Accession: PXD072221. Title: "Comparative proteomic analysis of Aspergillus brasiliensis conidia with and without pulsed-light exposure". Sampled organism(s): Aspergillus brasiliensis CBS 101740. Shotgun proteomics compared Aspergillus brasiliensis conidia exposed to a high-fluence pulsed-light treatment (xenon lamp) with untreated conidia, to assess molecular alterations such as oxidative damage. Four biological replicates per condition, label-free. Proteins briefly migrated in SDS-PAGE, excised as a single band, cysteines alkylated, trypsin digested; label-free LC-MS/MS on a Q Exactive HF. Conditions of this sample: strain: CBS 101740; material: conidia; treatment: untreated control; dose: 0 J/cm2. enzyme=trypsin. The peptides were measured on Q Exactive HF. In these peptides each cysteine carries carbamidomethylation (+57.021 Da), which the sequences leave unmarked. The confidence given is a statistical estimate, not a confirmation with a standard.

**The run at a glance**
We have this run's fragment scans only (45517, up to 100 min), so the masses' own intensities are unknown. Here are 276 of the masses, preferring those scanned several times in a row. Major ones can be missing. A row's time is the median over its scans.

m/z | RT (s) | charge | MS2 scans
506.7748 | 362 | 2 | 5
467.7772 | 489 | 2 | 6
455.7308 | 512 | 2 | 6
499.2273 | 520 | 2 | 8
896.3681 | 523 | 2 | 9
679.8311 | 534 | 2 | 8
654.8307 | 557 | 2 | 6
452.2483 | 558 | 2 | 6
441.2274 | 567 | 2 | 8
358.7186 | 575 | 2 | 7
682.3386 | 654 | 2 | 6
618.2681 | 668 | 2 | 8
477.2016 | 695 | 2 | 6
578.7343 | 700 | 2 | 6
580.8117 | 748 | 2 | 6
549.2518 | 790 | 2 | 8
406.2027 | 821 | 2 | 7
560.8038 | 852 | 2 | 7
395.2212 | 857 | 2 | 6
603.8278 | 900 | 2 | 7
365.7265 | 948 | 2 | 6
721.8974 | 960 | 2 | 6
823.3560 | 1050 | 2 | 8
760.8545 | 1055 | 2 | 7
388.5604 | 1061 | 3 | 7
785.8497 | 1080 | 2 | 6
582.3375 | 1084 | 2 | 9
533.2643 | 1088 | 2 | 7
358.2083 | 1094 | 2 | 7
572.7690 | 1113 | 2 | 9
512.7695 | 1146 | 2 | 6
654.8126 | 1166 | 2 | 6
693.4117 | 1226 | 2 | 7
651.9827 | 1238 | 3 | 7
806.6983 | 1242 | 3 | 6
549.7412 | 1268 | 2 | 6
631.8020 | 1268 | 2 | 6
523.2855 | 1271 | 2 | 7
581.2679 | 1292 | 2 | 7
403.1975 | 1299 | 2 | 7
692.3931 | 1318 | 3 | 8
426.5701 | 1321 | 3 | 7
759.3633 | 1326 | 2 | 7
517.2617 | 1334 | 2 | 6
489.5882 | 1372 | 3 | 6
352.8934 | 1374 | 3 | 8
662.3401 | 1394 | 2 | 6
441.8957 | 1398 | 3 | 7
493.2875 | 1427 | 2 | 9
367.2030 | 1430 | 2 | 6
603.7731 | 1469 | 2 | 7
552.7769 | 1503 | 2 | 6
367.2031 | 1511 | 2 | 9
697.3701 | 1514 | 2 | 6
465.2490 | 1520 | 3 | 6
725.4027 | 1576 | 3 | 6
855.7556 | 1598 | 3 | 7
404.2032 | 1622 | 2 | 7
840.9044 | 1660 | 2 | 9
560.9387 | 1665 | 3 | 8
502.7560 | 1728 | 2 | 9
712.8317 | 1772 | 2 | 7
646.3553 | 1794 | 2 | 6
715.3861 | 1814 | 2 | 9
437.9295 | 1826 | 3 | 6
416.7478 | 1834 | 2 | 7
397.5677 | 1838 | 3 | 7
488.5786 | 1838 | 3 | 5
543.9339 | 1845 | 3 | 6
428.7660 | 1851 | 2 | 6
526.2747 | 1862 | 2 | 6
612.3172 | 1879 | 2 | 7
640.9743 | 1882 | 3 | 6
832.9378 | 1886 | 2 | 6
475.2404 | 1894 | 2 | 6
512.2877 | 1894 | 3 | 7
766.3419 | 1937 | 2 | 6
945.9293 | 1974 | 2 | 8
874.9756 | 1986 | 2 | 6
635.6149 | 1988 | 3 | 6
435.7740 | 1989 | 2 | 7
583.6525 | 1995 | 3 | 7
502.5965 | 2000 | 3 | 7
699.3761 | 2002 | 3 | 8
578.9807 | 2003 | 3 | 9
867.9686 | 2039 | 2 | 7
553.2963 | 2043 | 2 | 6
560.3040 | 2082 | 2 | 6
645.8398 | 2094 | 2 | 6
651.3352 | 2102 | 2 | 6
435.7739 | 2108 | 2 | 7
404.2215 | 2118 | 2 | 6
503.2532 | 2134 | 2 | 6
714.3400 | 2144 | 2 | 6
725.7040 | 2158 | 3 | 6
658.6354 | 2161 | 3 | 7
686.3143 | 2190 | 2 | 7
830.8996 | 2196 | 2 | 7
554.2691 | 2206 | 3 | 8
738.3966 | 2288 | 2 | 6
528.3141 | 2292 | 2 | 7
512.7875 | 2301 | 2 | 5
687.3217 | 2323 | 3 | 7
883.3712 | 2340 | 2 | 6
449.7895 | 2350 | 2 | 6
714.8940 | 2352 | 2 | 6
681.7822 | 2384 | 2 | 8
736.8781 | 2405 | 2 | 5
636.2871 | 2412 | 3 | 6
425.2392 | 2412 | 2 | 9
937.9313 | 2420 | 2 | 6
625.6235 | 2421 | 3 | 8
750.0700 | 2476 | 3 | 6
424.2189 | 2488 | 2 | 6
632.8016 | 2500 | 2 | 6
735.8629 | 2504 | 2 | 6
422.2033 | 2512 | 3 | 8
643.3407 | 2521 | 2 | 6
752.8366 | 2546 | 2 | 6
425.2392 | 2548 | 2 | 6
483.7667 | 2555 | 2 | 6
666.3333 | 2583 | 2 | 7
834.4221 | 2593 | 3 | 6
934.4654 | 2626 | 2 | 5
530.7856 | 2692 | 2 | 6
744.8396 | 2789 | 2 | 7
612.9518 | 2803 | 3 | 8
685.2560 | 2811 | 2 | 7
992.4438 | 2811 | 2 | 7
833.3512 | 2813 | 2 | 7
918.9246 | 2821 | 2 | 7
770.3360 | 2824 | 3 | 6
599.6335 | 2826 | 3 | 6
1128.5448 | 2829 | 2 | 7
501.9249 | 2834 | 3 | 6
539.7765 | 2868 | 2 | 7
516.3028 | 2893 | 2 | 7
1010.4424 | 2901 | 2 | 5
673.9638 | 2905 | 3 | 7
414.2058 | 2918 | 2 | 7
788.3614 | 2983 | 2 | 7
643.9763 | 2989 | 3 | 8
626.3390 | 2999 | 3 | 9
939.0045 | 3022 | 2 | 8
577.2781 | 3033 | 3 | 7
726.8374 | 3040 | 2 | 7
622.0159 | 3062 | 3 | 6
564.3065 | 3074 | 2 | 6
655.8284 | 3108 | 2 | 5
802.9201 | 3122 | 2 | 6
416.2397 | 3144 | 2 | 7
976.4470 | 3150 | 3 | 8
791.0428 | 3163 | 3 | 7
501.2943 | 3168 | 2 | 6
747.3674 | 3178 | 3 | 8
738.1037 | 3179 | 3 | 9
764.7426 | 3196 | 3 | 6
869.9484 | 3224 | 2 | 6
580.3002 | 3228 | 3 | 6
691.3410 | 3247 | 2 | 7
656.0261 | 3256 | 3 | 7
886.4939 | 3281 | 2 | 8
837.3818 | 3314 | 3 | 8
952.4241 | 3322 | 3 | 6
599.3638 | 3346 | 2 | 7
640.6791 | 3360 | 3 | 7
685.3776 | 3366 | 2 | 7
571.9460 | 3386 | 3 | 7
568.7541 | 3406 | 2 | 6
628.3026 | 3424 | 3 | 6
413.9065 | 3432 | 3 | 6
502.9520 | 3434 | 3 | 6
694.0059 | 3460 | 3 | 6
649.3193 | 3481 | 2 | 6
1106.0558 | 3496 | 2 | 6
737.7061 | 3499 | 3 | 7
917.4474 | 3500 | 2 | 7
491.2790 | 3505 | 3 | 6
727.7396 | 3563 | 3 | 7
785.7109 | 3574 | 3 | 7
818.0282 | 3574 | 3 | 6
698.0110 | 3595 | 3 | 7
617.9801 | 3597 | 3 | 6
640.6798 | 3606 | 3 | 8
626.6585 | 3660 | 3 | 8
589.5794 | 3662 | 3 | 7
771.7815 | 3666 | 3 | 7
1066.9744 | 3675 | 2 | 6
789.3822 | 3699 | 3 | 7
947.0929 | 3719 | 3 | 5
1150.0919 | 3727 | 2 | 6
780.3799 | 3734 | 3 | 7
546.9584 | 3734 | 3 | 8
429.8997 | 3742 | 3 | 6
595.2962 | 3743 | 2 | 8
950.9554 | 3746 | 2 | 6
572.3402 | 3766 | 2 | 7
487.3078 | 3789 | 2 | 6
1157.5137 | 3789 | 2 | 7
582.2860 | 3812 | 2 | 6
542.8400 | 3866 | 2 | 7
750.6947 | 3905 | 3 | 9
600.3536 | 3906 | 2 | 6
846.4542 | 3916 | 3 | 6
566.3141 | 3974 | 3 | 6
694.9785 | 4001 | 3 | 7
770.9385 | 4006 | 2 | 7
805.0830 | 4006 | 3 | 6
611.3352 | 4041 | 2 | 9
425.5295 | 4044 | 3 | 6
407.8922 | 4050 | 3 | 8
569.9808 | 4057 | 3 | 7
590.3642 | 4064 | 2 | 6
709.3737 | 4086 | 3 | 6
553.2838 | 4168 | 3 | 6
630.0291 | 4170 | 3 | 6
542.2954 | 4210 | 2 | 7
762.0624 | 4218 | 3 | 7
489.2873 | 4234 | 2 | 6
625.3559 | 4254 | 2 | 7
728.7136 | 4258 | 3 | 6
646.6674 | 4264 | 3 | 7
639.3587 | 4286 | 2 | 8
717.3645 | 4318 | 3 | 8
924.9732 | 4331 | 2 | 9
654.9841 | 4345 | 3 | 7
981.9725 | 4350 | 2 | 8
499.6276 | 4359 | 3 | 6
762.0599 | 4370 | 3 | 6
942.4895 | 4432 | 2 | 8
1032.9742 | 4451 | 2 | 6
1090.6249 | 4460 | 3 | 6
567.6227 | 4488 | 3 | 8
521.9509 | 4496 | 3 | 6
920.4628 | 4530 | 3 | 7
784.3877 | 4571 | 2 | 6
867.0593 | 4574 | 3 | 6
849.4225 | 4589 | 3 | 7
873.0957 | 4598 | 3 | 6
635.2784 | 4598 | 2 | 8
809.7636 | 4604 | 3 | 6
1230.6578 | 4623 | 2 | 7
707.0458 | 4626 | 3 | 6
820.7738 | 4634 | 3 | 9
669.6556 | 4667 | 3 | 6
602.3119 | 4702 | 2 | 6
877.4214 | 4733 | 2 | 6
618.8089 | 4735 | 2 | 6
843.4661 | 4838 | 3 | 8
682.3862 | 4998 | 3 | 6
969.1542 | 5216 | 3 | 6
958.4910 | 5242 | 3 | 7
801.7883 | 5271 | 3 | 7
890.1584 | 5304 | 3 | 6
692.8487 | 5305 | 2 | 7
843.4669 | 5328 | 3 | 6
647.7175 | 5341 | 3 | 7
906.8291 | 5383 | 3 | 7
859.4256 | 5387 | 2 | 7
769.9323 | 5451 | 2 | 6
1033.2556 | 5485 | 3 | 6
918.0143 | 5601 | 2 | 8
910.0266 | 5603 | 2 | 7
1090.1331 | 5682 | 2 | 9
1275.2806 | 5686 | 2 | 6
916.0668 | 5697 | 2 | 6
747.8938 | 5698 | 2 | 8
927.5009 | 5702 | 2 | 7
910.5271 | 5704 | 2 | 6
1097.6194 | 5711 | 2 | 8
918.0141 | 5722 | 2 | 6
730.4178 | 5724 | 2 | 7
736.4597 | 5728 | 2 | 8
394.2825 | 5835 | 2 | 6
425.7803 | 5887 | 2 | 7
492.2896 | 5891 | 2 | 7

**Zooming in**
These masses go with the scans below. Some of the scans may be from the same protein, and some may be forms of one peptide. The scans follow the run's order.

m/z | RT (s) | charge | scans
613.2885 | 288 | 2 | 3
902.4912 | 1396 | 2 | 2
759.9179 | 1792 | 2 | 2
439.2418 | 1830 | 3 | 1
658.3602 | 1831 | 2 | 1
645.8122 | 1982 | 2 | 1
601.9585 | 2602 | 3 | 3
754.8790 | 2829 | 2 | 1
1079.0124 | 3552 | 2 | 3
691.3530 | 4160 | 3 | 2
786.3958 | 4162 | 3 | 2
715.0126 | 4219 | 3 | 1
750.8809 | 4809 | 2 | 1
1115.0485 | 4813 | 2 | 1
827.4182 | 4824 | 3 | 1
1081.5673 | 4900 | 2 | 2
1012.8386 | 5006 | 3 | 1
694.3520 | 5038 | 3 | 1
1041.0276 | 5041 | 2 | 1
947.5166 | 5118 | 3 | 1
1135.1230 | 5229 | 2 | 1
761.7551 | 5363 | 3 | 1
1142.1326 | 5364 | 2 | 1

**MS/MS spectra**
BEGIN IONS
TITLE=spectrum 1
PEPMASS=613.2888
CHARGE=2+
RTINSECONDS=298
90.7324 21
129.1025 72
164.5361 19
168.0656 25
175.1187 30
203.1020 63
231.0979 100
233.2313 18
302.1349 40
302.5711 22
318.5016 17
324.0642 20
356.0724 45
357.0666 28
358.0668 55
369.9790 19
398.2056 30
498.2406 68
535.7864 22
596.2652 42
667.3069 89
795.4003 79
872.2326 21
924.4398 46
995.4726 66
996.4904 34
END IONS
Match: TEAEKAEYER, 99%
Protein: MGS-like domain-containing protein (ASPBRDRAFT_44222, A0A1L9UI06)
Identified fragments: 231.10 b2 | 667.31 y5 | 795.40 y6 | 498.24 y8(2+) | 995.47 y8 | 203.10 a2 | 924.44 y7 | 596.27 y4 | 302.13 b3 | 398.21 y6(2+) | 175.12 y1

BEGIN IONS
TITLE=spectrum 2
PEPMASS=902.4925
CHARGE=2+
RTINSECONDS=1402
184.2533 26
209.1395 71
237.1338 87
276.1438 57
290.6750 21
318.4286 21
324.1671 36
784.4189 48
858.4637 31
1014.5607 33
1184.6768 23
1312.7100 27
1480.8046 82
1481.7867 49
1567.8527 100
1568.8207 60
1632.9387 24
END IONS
Match: HVSPAGAAVGVPLSEKER, 90%
Protein: MGS-like domain-containing protein (ASPBRDRAFT_44222, A0A1L9UI06)
Identified fragments: 1567.85 y16 | 237.13 b2 | 1480.80 y15 | 209.14 a2 | 784.42 y16(2+) | 324.17 b3 | 1014.56 y9 | 858.46 y7 | 1312.71 y13 | 1184.68 y11

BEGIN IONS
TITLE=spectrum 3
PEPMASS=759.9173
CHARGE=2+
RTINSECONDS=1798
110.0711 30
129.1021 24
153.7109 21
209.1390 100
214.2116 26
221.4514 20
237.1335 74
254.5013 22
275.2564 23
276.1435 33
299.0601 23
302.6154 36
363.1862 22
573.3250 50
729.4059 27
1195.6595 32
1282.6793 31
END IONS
Relative to scan 2, the neutral mass is about 285.15 Da lighter. Recurring here: scan 2's b2. Moved by the same mass: scan 2's y7 to 573.33 (y5 here), y9 to 729.41 (y7 here), y15 to 1195.66 (y13 here), y16 to 1282.68 (y14 here).
Match: HVSPAGAAVGVPLSEK, 90%
Protein: MGS-like domain-containing protein (ASPBRDRAFT_44222, A0A1L9UI06)
Identified fragments: 209.14 a2 | 237.13 b2 | 573.33 y5 | 1195.66 y13 | 1282.68 y14 | 110.07 imm(H) | 729.41 y7 | 129.10 y1-18 | 363.19 y3

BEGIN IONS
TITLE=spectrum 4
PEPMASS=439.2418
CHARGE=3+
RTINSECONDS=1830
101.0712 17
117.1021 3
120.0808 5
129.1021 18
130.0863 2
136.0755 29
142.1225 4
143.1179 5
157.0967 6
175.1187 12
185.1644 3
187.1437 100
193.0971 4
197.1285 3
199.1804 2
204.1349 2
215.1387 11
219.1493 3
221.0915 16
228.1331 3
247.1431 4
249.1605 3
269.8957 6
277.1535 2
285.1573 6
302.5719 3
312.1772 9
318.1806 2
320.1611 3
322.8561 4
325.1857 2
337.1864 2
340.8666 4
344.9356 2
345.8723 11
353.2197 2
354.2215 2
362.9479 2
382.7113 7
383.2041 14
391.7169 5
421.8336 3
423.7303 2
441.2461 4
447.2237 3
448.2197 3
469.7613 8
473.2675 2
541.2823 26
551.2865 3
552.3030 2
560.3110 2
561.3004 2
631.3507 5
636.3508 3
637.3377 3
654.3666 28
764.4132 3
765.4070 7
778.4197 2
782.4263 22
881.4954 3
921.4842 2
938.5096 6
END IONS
Match: TLYGVQLTQHR, 99%
Protein: MGS-like domain-containing protein (ASPBRDRAFT_44222, A0A1L9UI06)
Identified fragments: 187.14 a2 | 136.08 imm(Y) | 654.37 y5 | 541.28 y4 | 782.43 y6 | 129.10 internal-GV-28 | 101.07 imm(Q) | 221.09 internal-YG | 383.20 y6-17(2+) | 175.12 y1 | 215.14 b2 | 312.18 y2 | 469.76 y8(2+) | 382.71 y6-18(2+) | 285.16 internal-GVQ | 157.10 internal-GV | 938.51 y8 | 391.72 y6(2+) | 441.25 y7(2+) | 193.10 internal-YG-28 | 228.13 internal-VQ | 249.16 internal-LY-28 | 320.16 internal-YGV | 764.41 y6-18 | 197.13 b2-18 | 881.50 y7 | 448.22 internal-YGVQ | 637.34 y5-17 | 636.35 y5-18 | 921.48 y8-17 | 277.15 internal-LY

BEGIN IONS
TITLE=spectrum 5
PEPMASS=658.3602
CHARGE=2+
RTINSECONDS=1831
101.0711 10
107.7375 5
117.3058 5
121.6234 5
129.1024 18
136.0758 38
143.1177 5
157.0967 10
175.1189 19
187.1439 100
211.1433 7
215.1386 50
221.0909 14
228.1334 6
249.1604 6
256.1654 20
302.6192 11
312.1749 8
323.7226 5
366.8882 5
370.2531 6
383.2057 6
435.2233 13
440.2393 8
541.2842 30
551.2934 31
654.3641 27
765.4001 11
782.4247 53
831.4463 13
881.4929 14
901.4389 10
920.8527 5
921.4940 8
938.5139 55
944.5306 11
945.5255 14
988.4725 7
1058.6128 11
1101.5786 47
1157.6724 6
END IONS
The same neutral mass as scan 4, at another charge and at about the same time. Recurring here: scan 4's b2, y1, y2, y4, y5, y6, y7 and y8.
Match: TLYGVQLTQHR, 99%
Protein: MGS-like domain-containing protein (ASPBRDRAFT_44222, A0A1L9UI06)
Identified fragments: 187.14 a2 | 938.51 y8 | 782.42 y6 | 215.14 b2 | 1101.58 y9 | 136.08 imm(Y) | 551.29 y9(2+) | 541.28 y4 | 654.36 y5 | 175.12 y1 | 129.10 internal-GV-28 | 221.09 internal-YG | 881.49 y7 | 435.22 b4 | 765.40 y6-17 | 101.07 imm(Q) | 157.10 internal-GV | 312.17 y2 | 921.49 y8-17 | 440.24 y3 | 228.13 internal-VQ | 383.21 y6-17(2+)

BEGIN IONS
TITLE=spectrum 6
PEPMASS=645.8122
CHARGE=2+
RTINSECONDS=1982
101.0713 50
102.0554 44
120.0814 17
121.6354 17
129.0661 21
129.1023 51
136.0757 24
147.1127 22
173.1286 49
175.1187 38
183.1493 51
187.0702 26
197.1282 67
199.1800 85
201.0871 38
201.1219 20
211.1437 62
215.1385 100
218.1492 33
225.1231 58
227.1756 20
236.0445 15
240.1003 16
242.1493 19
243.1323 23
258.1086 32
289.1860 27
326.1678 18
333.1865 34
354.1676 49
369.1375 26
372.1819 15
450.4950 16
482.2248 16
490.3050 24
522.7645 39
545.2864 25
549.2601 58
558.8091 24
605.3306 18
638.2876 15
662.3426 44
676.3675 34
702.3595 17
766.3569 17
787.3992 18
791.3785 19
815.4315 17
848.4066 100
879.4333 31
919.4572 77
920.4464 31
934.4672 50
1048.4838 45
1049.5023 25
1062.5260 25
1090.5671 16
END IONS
Match: ELEAGEITDASR, 99%
Protein: MGS-like domain-containing protein (ASPBRDRAFT_44222, A0A1L9UI06)
Identified fragments: 848.41 y8 | 215.14 a2 | 225.12 b2-18 | 549.26 y5 | 354.17 b3-18 | 1048.48 y10 | 662.34 y6 | 102.06 a1 | 175.12 y1 | 333.19 y3 | 258.11 internal-EAG | 243.13 b2 | 791.38 y7 | 482.22 b5-18

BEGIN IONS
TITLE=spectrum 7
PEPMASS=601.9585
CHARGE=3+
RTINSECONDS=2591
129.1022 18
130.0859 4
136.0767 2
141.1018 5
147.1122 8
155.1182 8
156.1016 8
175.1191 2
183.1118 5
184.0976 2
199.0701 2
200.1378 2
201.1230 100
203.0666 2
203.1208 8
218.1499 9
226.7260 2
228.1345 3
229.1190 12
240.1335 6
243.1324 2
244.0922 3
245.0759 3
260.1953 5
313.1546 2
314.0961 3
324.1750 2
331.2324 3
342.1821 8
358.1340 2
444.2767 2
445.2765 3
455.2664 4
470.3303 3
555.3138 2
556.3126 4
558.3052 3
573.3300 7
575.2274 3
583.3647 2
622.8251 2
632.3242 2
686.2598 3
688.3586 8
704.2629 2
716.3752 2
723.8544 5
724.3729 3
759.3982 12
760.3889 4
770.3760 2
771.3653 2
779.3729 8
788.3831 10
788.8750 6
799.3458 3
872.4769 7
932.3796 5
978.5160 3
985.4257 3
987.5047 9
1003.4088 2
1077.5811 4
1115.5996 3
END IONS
Match: DIESDEKDLADQNIAK, 99%
Protein: MGS-like domain-containing protein (ASPBRDRAFT_44222, A0A1L9UI06)
Identified fragments: 201.12 a2 | 129.10 y1-18 | 759.40 y7 | 229.12 b2 | 788.38 y14(2+) | 987.50 y9 | 218.15 y2 | 688.36 y6 | 147.11 y1 | 779.37 y14-18(2+) | 573.33 y5 | 872.48 y8 | 932.38 b8 | 723.85 y13(2+) | 130.09 y1-17 | 556.31 y5-17 | 1115.60 y10 | 245.08 internal-DE | 445.28 y4 | 799.35 b7-18 | 244.09 internal-DQ | 331.23 y3 | 228.13 internal-NI | 558.31 y10(2+) | 200.14 y2-18 | 203.07 internal-SD | 243.13 internal-IE | 358.13 internal-DQN | 622.83 y11(2+)

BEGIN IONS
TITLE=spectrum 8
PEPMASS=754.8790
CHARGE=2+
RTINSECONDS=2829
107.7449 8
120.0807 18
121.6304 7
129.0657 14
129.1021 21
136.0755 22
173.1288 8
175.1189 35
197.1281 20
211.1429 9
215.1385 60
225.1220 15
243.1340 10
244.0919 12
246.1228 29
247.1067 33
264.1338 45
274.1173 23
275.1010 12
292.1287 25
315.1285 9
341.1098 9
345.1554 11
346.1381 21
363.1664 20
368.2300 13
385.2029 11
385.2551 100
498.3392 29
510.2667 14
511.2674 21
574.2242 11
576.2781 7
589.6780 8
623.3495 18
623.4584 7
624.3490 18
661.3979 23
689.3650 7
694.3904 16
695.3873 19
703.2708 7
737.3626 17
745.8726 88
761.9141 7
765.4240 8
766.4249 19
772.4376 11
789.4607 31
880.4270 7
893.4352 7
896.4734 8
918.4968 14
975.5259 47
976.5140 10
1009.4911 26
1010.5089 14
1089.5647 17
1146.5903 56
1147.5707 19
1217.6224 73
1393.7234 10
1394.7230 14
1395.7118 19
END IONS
Match: QYAGNGEQYLPLR, 99%
Protein: MGS-like domain-containing protein (ASPBRDRAFT_44222, A0A1L9UI06)
Identified fragments: 385.26 y3 | 745.87 precursor-18(2+) | 1217.62 y11 | 1146.59 y10 | 975.53 y8 | 264.13 a2 | 175.12 y1 | 789.46 y6 | 498.34 y4 | 292.13 b2 | 661.40 y5 | 274.12 b2-18 | 136.08 imm(Y) | 346.14 b3-17 | 363.17 b3 | 1089.56 y9 | 129.07 internal-AG | 918.50 y7 | 368.23 y3-17 | 275.10 b2-17 | 574.22 b6-17 | 345.16 b3-18 | 772.44 y6-17 | 315.13 internal-GEQ | 211.14 internal-LP | 703.27 b7-17

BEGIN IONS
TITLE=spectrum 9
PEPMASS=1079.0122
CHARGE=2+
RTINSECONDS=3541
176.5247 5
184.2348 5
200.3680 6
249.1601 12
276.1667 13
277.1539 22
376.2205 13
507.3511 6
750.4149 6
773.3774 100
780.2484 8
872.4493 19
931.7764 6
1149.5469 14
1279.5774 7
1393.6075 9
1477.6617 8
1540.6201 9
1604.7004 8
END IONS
Match: YLVLQM[+15.9949]DENYVPAAEETR, 90%
Protein: MGS-like domain-containing protein (ASPBRDRAFT_44222, A0A1L9UI06)
Identified fragments: 773.38 y7 | 277.15 b2 | 872.45 y8 | 1149.55 y10 | 276.17 y2 | 376.22 b3 | 249.16 a2 | 1393.61 y12

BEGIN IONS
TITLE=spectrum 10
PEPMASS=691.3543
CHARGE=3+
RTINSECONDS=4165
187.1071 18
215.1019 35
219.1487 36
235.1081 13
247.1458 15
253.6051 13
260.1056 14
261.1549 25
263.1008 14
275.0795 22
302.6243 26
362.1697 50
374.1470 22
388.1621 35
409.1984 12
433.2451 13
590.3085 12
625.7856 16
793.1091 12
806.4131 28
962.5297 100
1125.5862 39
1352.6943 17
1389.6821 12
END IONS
Match: VDFVVCNLYPFKETVNK, 99%
Protein: MGS-like domain-containing protein (ASPBRDRAFT_44222, A0A1L9UI06)
Identified fragments: 962.53 y8 | 362.17 b3 | 1125.59 y9 | 219.15 internal-FV-28 | 388.16 internal-CNL | 215.10 b2 | 806.41 b13(2+) | 261.15 y2 | 374.15 internal-VCN | 275.08 internal-CN | 187.11 a2 | 1352.69 y11 | 247.15 internal-FV | 260.11 internal-VC | 263.10 internal-DF | 235.11 internal-DF-28 | 433.25 y7(2+) | 590.31 y5

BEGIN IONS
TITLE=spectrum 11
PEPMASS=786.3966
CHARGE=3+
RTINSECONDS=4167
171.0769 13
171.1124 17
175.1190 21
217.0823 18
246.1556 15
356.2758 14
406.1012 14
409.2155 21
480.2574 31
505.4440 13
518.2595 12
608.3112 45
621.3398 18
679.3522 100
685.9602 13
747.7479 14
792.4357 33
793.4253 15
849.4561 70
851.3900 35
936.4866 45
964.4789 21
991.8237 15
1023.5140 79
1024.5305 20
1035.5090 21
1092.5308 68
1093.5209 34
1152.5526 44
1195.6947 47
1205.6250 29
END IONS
Match: KVYMVDDIAGIESSGLAQAYAR, 99%
Protein: MGS-like domain-containing protein (ASPBRDRAFT_44222, A0A1L9UI06)
Identified fragments: 679.35 y6 | 1023.51 y10 | 849.46 y8 | 1092.53 b10 | 608.31 y5 | 936.49 y9 | 1152.55 y11 | 851.39 b7 | 792.44 y7 | 480.26 y4 | 1205.63 b11 | 964.48 b8 | 175.12 y1 | 1035.51 b9 | 409.22 y3 | 621.34 b5 | 217.08 internal-ES | 171.11 internal-GI | 246.16 y2 | 518.26 b9(2+)

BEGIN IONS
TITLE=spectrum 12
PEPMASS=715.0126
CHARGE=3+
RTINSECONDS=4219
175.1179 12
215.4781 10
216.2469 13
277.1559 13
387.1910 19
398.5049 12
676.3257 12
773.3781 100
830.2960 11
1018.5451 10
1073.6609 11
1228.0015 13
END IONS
Match: YLVLQMDENYVPAAEETR at M+2, 55%
Protein: MGS-like domain-containing protein (ASPBRDRAFT_44222, A0A1L9UI06), if the peptide is right
Identified fragments: 773.38 y7 | 387.19 y7(2+) | 277.16 b2 | 175.12 y1 | 676.33 y6

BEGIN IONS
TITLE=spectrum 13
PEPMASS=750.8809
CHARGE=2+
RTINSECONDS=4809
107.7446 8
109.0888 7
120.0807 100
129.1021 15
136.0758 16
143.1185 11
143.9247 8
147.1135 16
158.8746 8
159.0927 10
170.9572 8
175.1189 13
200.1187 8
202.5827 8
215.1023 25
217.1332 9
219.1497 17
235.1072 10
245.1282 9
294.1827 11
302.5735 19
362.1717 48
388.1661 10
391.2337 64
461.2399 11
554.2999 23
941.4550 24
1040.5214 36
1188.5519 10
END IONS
Compared with scan 10, the neutral mass is about 571.29 Da lighter. Recurring here: scan 10's b2 and b3. Moved by the same mass: scan 10's y8 to 391.23 (y3 here), y9 to 554.30 (y4 here).
Match: VDFVVCNLYPFK, 99%
Protein: MGS-like domain-containing protein (ASPBRDRAFT_44222, A0A1L9UI06)
Identified fragments: 120.08 imm(F) | 391.23 y3 | 362.17 b3 | 1040.52 y8 | 215.10 b2 | 941.46 y7 | 554.30 y4 | 136.08 imm(Y) | 147.11 y1 | 129.10 y1-18 | 461.24 b4 | 294.18 y2 | 388.17 internal-CNL | 245.13 internal-PF | 217.13 internal-PF-28

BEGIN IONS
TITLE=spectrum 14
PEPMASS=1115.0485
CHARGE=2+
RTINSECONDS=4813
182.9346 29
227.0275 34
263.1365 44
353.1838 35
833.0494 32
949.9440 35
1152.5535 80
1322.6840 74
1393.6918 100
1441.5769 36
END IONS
Match: VYMVDDIAGIESSGLAQAYAR, 60%
Protein: MGS-like domain-containing protein (ASPBRDRAFT_44222, A0A1L9UI06), if the peptide is right
Identified fragments: 1393.69 y14 | 1152.55 y11 | 1322.68 y13 | 263.14 b2

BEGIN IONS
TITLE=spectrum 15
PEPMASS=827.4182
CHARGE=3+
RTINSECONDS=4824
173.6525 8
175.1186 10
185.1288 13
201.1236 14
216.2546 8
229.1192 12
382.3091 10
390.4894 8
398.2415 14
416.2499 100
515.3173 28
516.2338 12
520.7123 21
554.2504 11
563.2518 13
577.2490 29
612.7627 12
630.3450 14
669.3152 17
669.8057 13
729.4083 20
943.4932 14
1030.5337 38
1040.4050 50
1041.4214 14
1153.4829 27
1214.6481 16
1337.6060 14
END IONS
Match: GADRM[+15.9949]SSFGDILALSDVVDVPTAK, 90%
Protein: MGS-like domain-containing protein (ASPBRDRAFT_44222, A0A1L9UI06)
Identified fragments: 416.25 y4 | 1040.41 b10 | 1030.53 y10 | 577.25 b11(2+) | 515.32 y5 | 1153.48 b11 | 520.71 b10(2+) | 729.41 y7 | 669.32 b13(2+) | 1214.65 y12 | 1337.61 b13 | 943.49 y9 | 201.12 y2-17 | 398.24 y4-18 | 630.35 y6 | 185.13 internal-LA | 229.12 internal-DI

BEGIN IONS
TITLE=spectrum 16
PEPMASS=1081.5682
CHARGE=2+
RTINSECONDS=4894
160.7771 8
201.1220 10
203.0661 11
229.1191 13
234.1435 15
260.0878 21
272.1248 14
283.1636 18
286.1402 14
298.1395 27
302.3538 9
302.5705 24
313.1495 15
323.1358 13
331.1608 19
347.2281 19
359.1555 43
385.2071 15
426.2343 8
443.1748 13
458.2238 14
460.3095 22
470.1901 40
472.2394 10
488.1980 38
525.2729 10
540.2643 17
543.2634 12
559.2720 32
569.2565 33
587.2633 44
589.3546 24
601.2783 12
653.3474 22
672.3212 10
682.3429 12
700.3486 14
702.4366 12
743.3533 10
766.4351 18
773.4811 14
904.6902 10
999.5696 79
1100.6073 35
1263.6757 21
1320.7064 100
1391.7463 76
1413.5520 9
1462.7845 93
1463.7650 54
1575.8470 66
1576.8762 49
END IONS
Match: EVSDGVIAAGYTPEALEILSK, 99%
Protein: MGS-like domain-containing protein (ASPBRDRAFT_44222, A0A1L9UI06)
Identified fragments: 1320.71 y12 | 1462.78 y14 | 999.57 y9 | 1391.75 y13 | 1575.85 y15 | 587.26 b6 | 359.16 internal-VSDG | 470.19 b5-18 | 488.20 b5 | 1100.61 y10 | 569.26 b6-18 | 559.27 a6 | 298.14 b3-18 | 589.35 y5 | 460.31 y4 | 653.35 internal-PEALEI | 260.09 internal-SDG | 1263.68 y11 | 347.23 y3 | 540.26 internal-PEALE | 385.21 internal-DGVI | 234.14 y2 | 700.35 b7 | 773.48 y7 | 272.12 internal-DGV | 229.12 b2 | 702.44 y6 | 682.34 b7-18 | 203.07 internal-SD | 201.12 a2

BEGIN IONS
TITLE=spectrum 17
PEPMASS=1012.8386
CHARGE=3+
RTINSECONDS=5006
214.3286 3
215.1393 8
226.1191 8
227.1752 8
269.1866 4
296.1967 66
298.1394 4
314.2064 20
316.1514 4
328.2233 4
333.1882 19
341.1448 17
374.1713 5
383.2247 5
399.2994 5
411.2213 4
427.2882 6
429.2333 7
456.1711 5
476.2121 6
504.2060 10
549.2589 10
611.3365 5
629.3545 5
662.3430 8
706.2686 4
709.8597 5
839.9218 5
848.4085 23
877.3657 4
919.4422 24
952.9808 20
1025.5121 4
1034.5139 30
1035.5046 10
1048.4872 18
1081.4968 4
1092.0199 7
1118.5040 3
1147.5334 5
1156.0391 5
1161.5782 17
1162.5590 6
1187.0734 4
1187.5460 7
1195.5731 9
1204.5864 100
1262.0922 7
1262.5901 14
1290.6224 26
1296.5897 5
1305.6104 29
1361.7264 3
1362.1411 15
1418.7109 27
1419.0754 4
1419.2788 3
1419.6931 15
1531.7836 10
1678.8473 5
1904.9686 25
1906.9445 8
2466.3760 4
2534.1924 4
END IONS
Relative to scan 6, the neutral mass is about 1745.88 Da heavier. Recurring here: that scan's y3, y5, y6, y8 and y10.
Match: VTILSDPQDYPEFLKELEAGEITDASR, 99%
Protein: MGS-like domain-containing protein (ASPBRDRAFT_44222, A0A1L9UI06)
Identified fragments: 1204.59 y21(2+) | 296.20 b3-18 | 1034.51 y18(2+) | 1305.61 y23(2+) | 1418.71 y13 | 1290.62 y12 | 1904.97 y17 | 919.44 y9 | 848.41 y8 | 952.98 y17(2+) | 314.21 b3 | 333.19 y3 | 1048.49 y10 | 341.14 internal-DPQ | 1161.58 y11 | 1362.14 y24(2+) | 1262.59 y22(2+) isotope | 549.26 y5 | 1531.78 y14 | 504.21 internal-PQDY | 1195.57 y21-18(2+) | 662.34 y6 | 226.12 internal-PQ | 227.18 internal-IL | 215.14 internal-TI | 429.23 internal-ILSD | 1262.09 y22(2+) | 1092.02 y19(2+) | 427.29 b4 | 1156.04 y20(2+) | 456.17 internal-DPQD | 709.86 y13(2+) | 839.92 y15(2+) | 1296.59 y23-18(2+) | 629.35 b6 | 374.17 internal-PEF | 1147.53 y20-17(2+) | 611.34 b6-18 | 1678.85 y15 | 1025.51 y18-18(2+) | 328.22 internal-TIL | 298.14 internal-LSD-18 | 316.15 internal-LSD

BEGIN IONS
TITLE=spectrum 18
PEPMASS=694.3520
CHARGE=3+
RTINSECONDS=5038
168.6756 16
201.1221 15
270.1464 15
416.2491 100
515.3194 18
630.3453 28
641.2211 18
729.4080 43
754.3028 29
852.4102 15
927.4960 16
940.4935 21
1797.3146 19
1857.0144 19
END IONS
Against scan 15, this peptide measures about 399.20 Da lighter. Recurring here: that scan's y4, y5, y6 and y7. Moved by the same mass: scan 15's b10 to 641.22 (b6 here).
Match: M[+15.9949]SSFGDILALSDVVDVPTAK, 90%
Protein: MGS-like domain-containing protein (ASPBRDRAFT_44222, A0A1L9UI06)
Identified fragments: 416.25 y4 | 729.41 y7 | 754.30 b7 | 630.35 y6 | 641.22 b6 | 515.32 y5 | 201.12 y2-17 | 270.15 internal-PTA

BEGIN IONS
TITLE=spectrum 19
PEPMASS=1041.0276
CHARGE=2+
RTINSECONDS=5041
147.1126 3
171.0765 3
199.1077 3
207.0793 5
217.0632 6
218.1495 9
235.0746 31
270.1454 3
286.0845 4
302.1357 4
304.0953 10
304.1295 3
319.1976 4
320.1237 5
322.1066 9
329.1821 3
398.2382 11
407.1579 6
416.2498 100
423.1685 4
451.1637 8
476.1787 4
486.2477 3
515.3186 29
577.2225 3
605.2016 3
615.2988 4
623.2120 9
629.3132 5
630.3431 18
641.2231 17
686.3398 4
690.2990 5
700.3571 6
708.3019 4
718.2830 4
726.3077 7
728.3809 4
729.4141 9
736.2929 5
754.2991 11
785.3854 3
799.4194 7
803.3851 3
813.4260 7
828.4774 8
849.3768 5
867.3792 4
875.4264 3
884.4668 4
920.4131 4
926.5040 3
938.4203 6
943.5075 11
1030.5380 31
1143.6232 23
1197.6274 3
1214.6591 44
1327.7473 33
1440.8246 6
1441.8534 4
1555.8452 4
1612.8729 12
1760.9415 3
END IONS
The same neutral mass as scan 18, in a different charge state and at about the same time. Shared peaks include that scan's b6, b7, y4, y5, y6 and y7.
Match: M[+15.9949]SSFGDILALSDVVDVPTAK, 99%
Protein: MGS-like domain-containing protein (ASPBRDRAFT_44222, A0A1L9UI06)
Identified fragments: 416.25 y4 | 1214.66 y12 | 1327.75 y13 | 1030.54 y10 | 235.07 b2 | 515.32 y5 | 1143.62 y11 | 630.34 y6 | 641.22 b6 | 1612.87 y16 | 943.51 y9 | 398.24 y4-18 | 754.30 b7 | 304.10 b3-18 | 623.21 b6-18 | 729.41 y7 | 322.11 b3 | 218.15 y2 | 828.48 y8 | 451.16 b4-18 | 726.31 a7 | 1440.82 y14 | 407.16 internal-SFGD | 217.06 b2-18 | 938.42 b9 | 207.08 a2 | 736.29 b7-18 | 320.12 internal-FGD | 849.38 b8-18 | 867.38 b8 | 319.20 y3 | 302.14 internal-SDV | 920.41 b9-18 | 1555.85 y15 | 577.22 b6-64 | 1197.63 y12-17 | 270.15 internal-PTA | 171.08 b2-64 | 147.11 y1 | 199.11 internal-PT

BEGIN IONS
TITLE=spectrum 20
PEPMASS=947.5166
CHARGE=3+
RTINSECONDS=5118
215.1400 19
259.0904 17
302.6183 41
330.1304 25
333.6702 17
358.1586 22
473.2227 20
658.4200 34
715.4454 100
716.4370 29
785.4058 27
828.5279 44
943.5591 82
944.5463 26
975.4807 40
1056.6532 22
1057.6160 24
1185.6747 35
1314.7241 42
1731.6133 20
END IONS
Match: ETVNKVNVTIEEAVEEIDIGGVTLLR, 90%
Protein: MGS-like domain-containing protein (ASPBRDRAFT_44222, A0A1L9UI06)
Identified fragments: 715.45 y7 | 943.56 y9 | 828.53 y8 | 1314.72 y12 | 1185.67 y11 | 658.42 y6 | 785.41 b7 | 330.13 internal-EEA | 1056.65 y10 | 358.16 internal-VEE | 473.22 internal-TIEE | 215.14 internal-TI | 259.09 internal-EE

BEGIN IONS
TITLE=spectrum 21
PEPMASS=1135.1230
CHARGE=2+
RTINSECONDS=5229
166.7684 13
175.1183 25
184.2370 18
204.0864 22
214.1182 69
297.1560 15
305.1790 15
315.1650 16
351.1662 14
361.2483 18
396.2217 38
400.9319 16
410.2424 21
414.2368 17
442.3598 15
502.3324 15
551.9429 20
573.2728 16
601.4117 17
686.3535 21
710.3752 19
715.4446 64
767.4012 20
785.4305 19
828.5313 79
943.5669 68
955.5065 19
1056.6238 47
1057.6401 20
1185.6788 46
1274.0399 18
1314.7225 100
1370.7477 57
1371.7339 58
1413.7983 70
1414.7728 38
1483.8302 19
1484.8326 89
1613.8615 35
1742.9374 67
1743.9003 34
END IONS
Relative to scan 20, the neutral mass is about 571.30 Da lighter. Recurring here: that scan's y7, y8, y9, y11 and y12.
Match: VNVTIEEAVEEIDIGGVTLLR, 95%
Protein: MGS-like domain-containing protein (ASPBRDRAFT_44222, A0A1L9UI06)
Identified fragments: 1314.72 y12 | 1484.83 y14 | 828.53 y8 | 1413.80 y13 | 214.12 b2 | 943.57 y9 | 1742.94 y16 | 715.44 y7 | 1056.62 y10 | 1185.68 y11 | 396.22 b4-18 | 1613.86 y15 | 175.12 y1 | 767.40 b7-18 | 955.51 b9 | 601.41 y5 | 414.24 b4 | 315.17 internal-NVT | 502.33 y4 | 297.16 internal-NVT-18

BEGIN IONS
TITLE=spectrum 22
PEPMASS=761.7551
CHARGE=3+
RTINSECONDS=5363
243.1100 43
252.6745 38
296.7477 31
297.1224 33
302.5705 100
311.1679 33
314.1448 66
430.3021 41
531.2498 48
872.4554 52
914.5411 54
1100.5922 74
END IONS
Match: ALNGAPGYVNLLDALNAWALVK, 60%
Protein: MGS-like domain-containing protein (ASPBRDRAFT_44222, A0A1L9UI06), if the peptide is right
Identified fragments: 1100.59 y10 | 914.54 y8 | 243.11 internal-NGA | 430.30 y4

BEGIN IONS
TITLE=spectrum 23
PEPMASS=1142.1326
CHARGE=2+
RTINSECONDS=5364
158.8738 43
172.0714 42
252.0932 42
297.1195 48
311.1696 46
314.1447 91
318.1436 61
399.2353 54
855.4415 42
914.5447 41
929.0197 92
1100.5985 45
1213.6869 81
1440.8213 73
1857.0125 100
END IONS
Match: ALNGAPGYVNLLDALNAWALVK, 60%
Protein: MGS-like domain-containing protein (ASPBRDRAFT_44222, A0A1L9UI06), if the peptide is right
Identified fragments: 1857.01 y17 | 929.02 y17(2+) | 1213.69 y11 | 1440.82 y13 | 318.14 internal-PGY | 1100.60 y10 | 172.07 internal-NG | 914.54 y8

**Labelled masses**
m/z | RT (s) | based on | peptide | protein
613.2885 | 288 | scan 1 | TEAEKAEYER | MGS-like domain-containing protein (A0A1L9UI06)
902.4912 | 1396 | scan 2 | HVSPAGAAVGVPLSEKER | MGS-like domain-containing protein (A0A1L9UI06)
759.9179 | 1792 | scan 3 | HVSPAGAAVGVPLSEK | MGS-like domain-containing protein (A0A1L9UI06)
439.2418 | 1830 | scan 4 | TLYGVQLTQHR | MGS-like domain-containing protein (A0A1L9UI06)
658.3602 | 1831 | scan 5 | TLYGVQLTQHR | MGS-like domain-containing protein (A0A1L9UI06)
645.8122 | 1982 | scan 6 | ELEAGEITDASR | MGS-like domain-containing protein (A0A1L9UI06)
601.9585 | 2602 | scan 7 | DIESDEKDLADQNIAK | MGS-like domain-containing protein (A0A1L9UI06)
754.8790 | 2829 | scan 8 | QYAGNGEQYLPLR | MGS-like domain-containing protein (A0A1L9UI06)
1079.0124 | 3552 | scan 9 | YLVLQM[+15.9949]DENYVPAAEETR | MGS-like domain-containing protein (A0A1L9UI06)
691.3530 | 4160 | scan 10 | VDFVVCNLYPFKETVNK | MGS-like domain-containing protein (A0A1L9UI06)
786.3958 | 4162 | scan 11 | KVYMVDDIAGIESSGLAQAYAR | MGS-like domain-containing protein (A0A1L9UI06)
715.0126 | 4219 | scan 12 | YLVLQMDENYVPAAEETR at M+2 (uncertain) | MGS-like domain-containing protein (A0A1L9UI06), if the peptide is right
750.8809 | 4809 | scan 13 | VDFVVCNLYPFK | MGS-like domain-containing protein (A0A1L9UI06)
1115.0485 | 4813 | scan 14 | VYMVDDIAGIESSGLAQAYAR (uncertain) | MGS-like domain-containing protein (A0A1L9UI06), if the peptide is right
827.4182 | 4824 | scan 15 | GADRM[+15.9949]SSFGDILALSDVVDVPTAK | MGS-like domain-containing protein (A0A1L9UI06)
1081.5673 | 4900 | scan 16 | EVSDGVIAAGYTPEALEILSK | MGS-like domain-containing protein (A0A1L9UI06)
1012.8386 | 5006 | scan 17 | VTILSDPQDYPEFLKELEAGEITDASR | MGS-like domain-containing protein (A0A1L9UI06)
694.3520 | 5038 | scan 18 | M[+15.9949]SSFGDILALSDVVDVPTAK | MGS-like domain-containing protein (A0A1L9UI06)
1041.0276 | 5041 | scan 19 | M[+15.9949]SSFGDILALSDVVDVPTAK | MGS-like domain-containing protein (A0A1L9UI06)
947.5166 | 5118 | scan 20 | ETVNKVNVTIEEAVEEIDIGGVTLLR | MGS-like domain-containing protein (A0A1L9UI06)
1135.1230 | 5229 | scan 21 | VNVTIEEAVEEIDIGGVTLLR | MGS-like domain-containing protein (A0A1L9UI06)
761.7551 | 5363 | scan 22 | ALNGAPGYVNLLDALNAWALVK (uncertain) | MGS-like domain-containing protein (A0A1L9UI06), if the peptide is right
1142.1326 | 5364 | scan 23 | ALNGAPGYVNLLDALNAWALVK (uncertain) | MGS-like domain-containing protein (A0A1L9UI06), if the peptide is right

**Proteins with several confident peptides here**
- Scans 1, 2, 3, 4, 5, 6, 7, 8, 9, 10, 11, 13, 15, 16, 17, 18, 19, 20 and 21: 17 peptides of MGS-like domain-containing protein (ASPBRDRAFT_44222, A0A1L9UI06). These scans cover residues 80-133, 142-168, 193-205, 265-304, 307-330, 335-355, 361-389 and 504-513 of its 595 residues. Scans 12, 14, 22 and 23 may belong here too.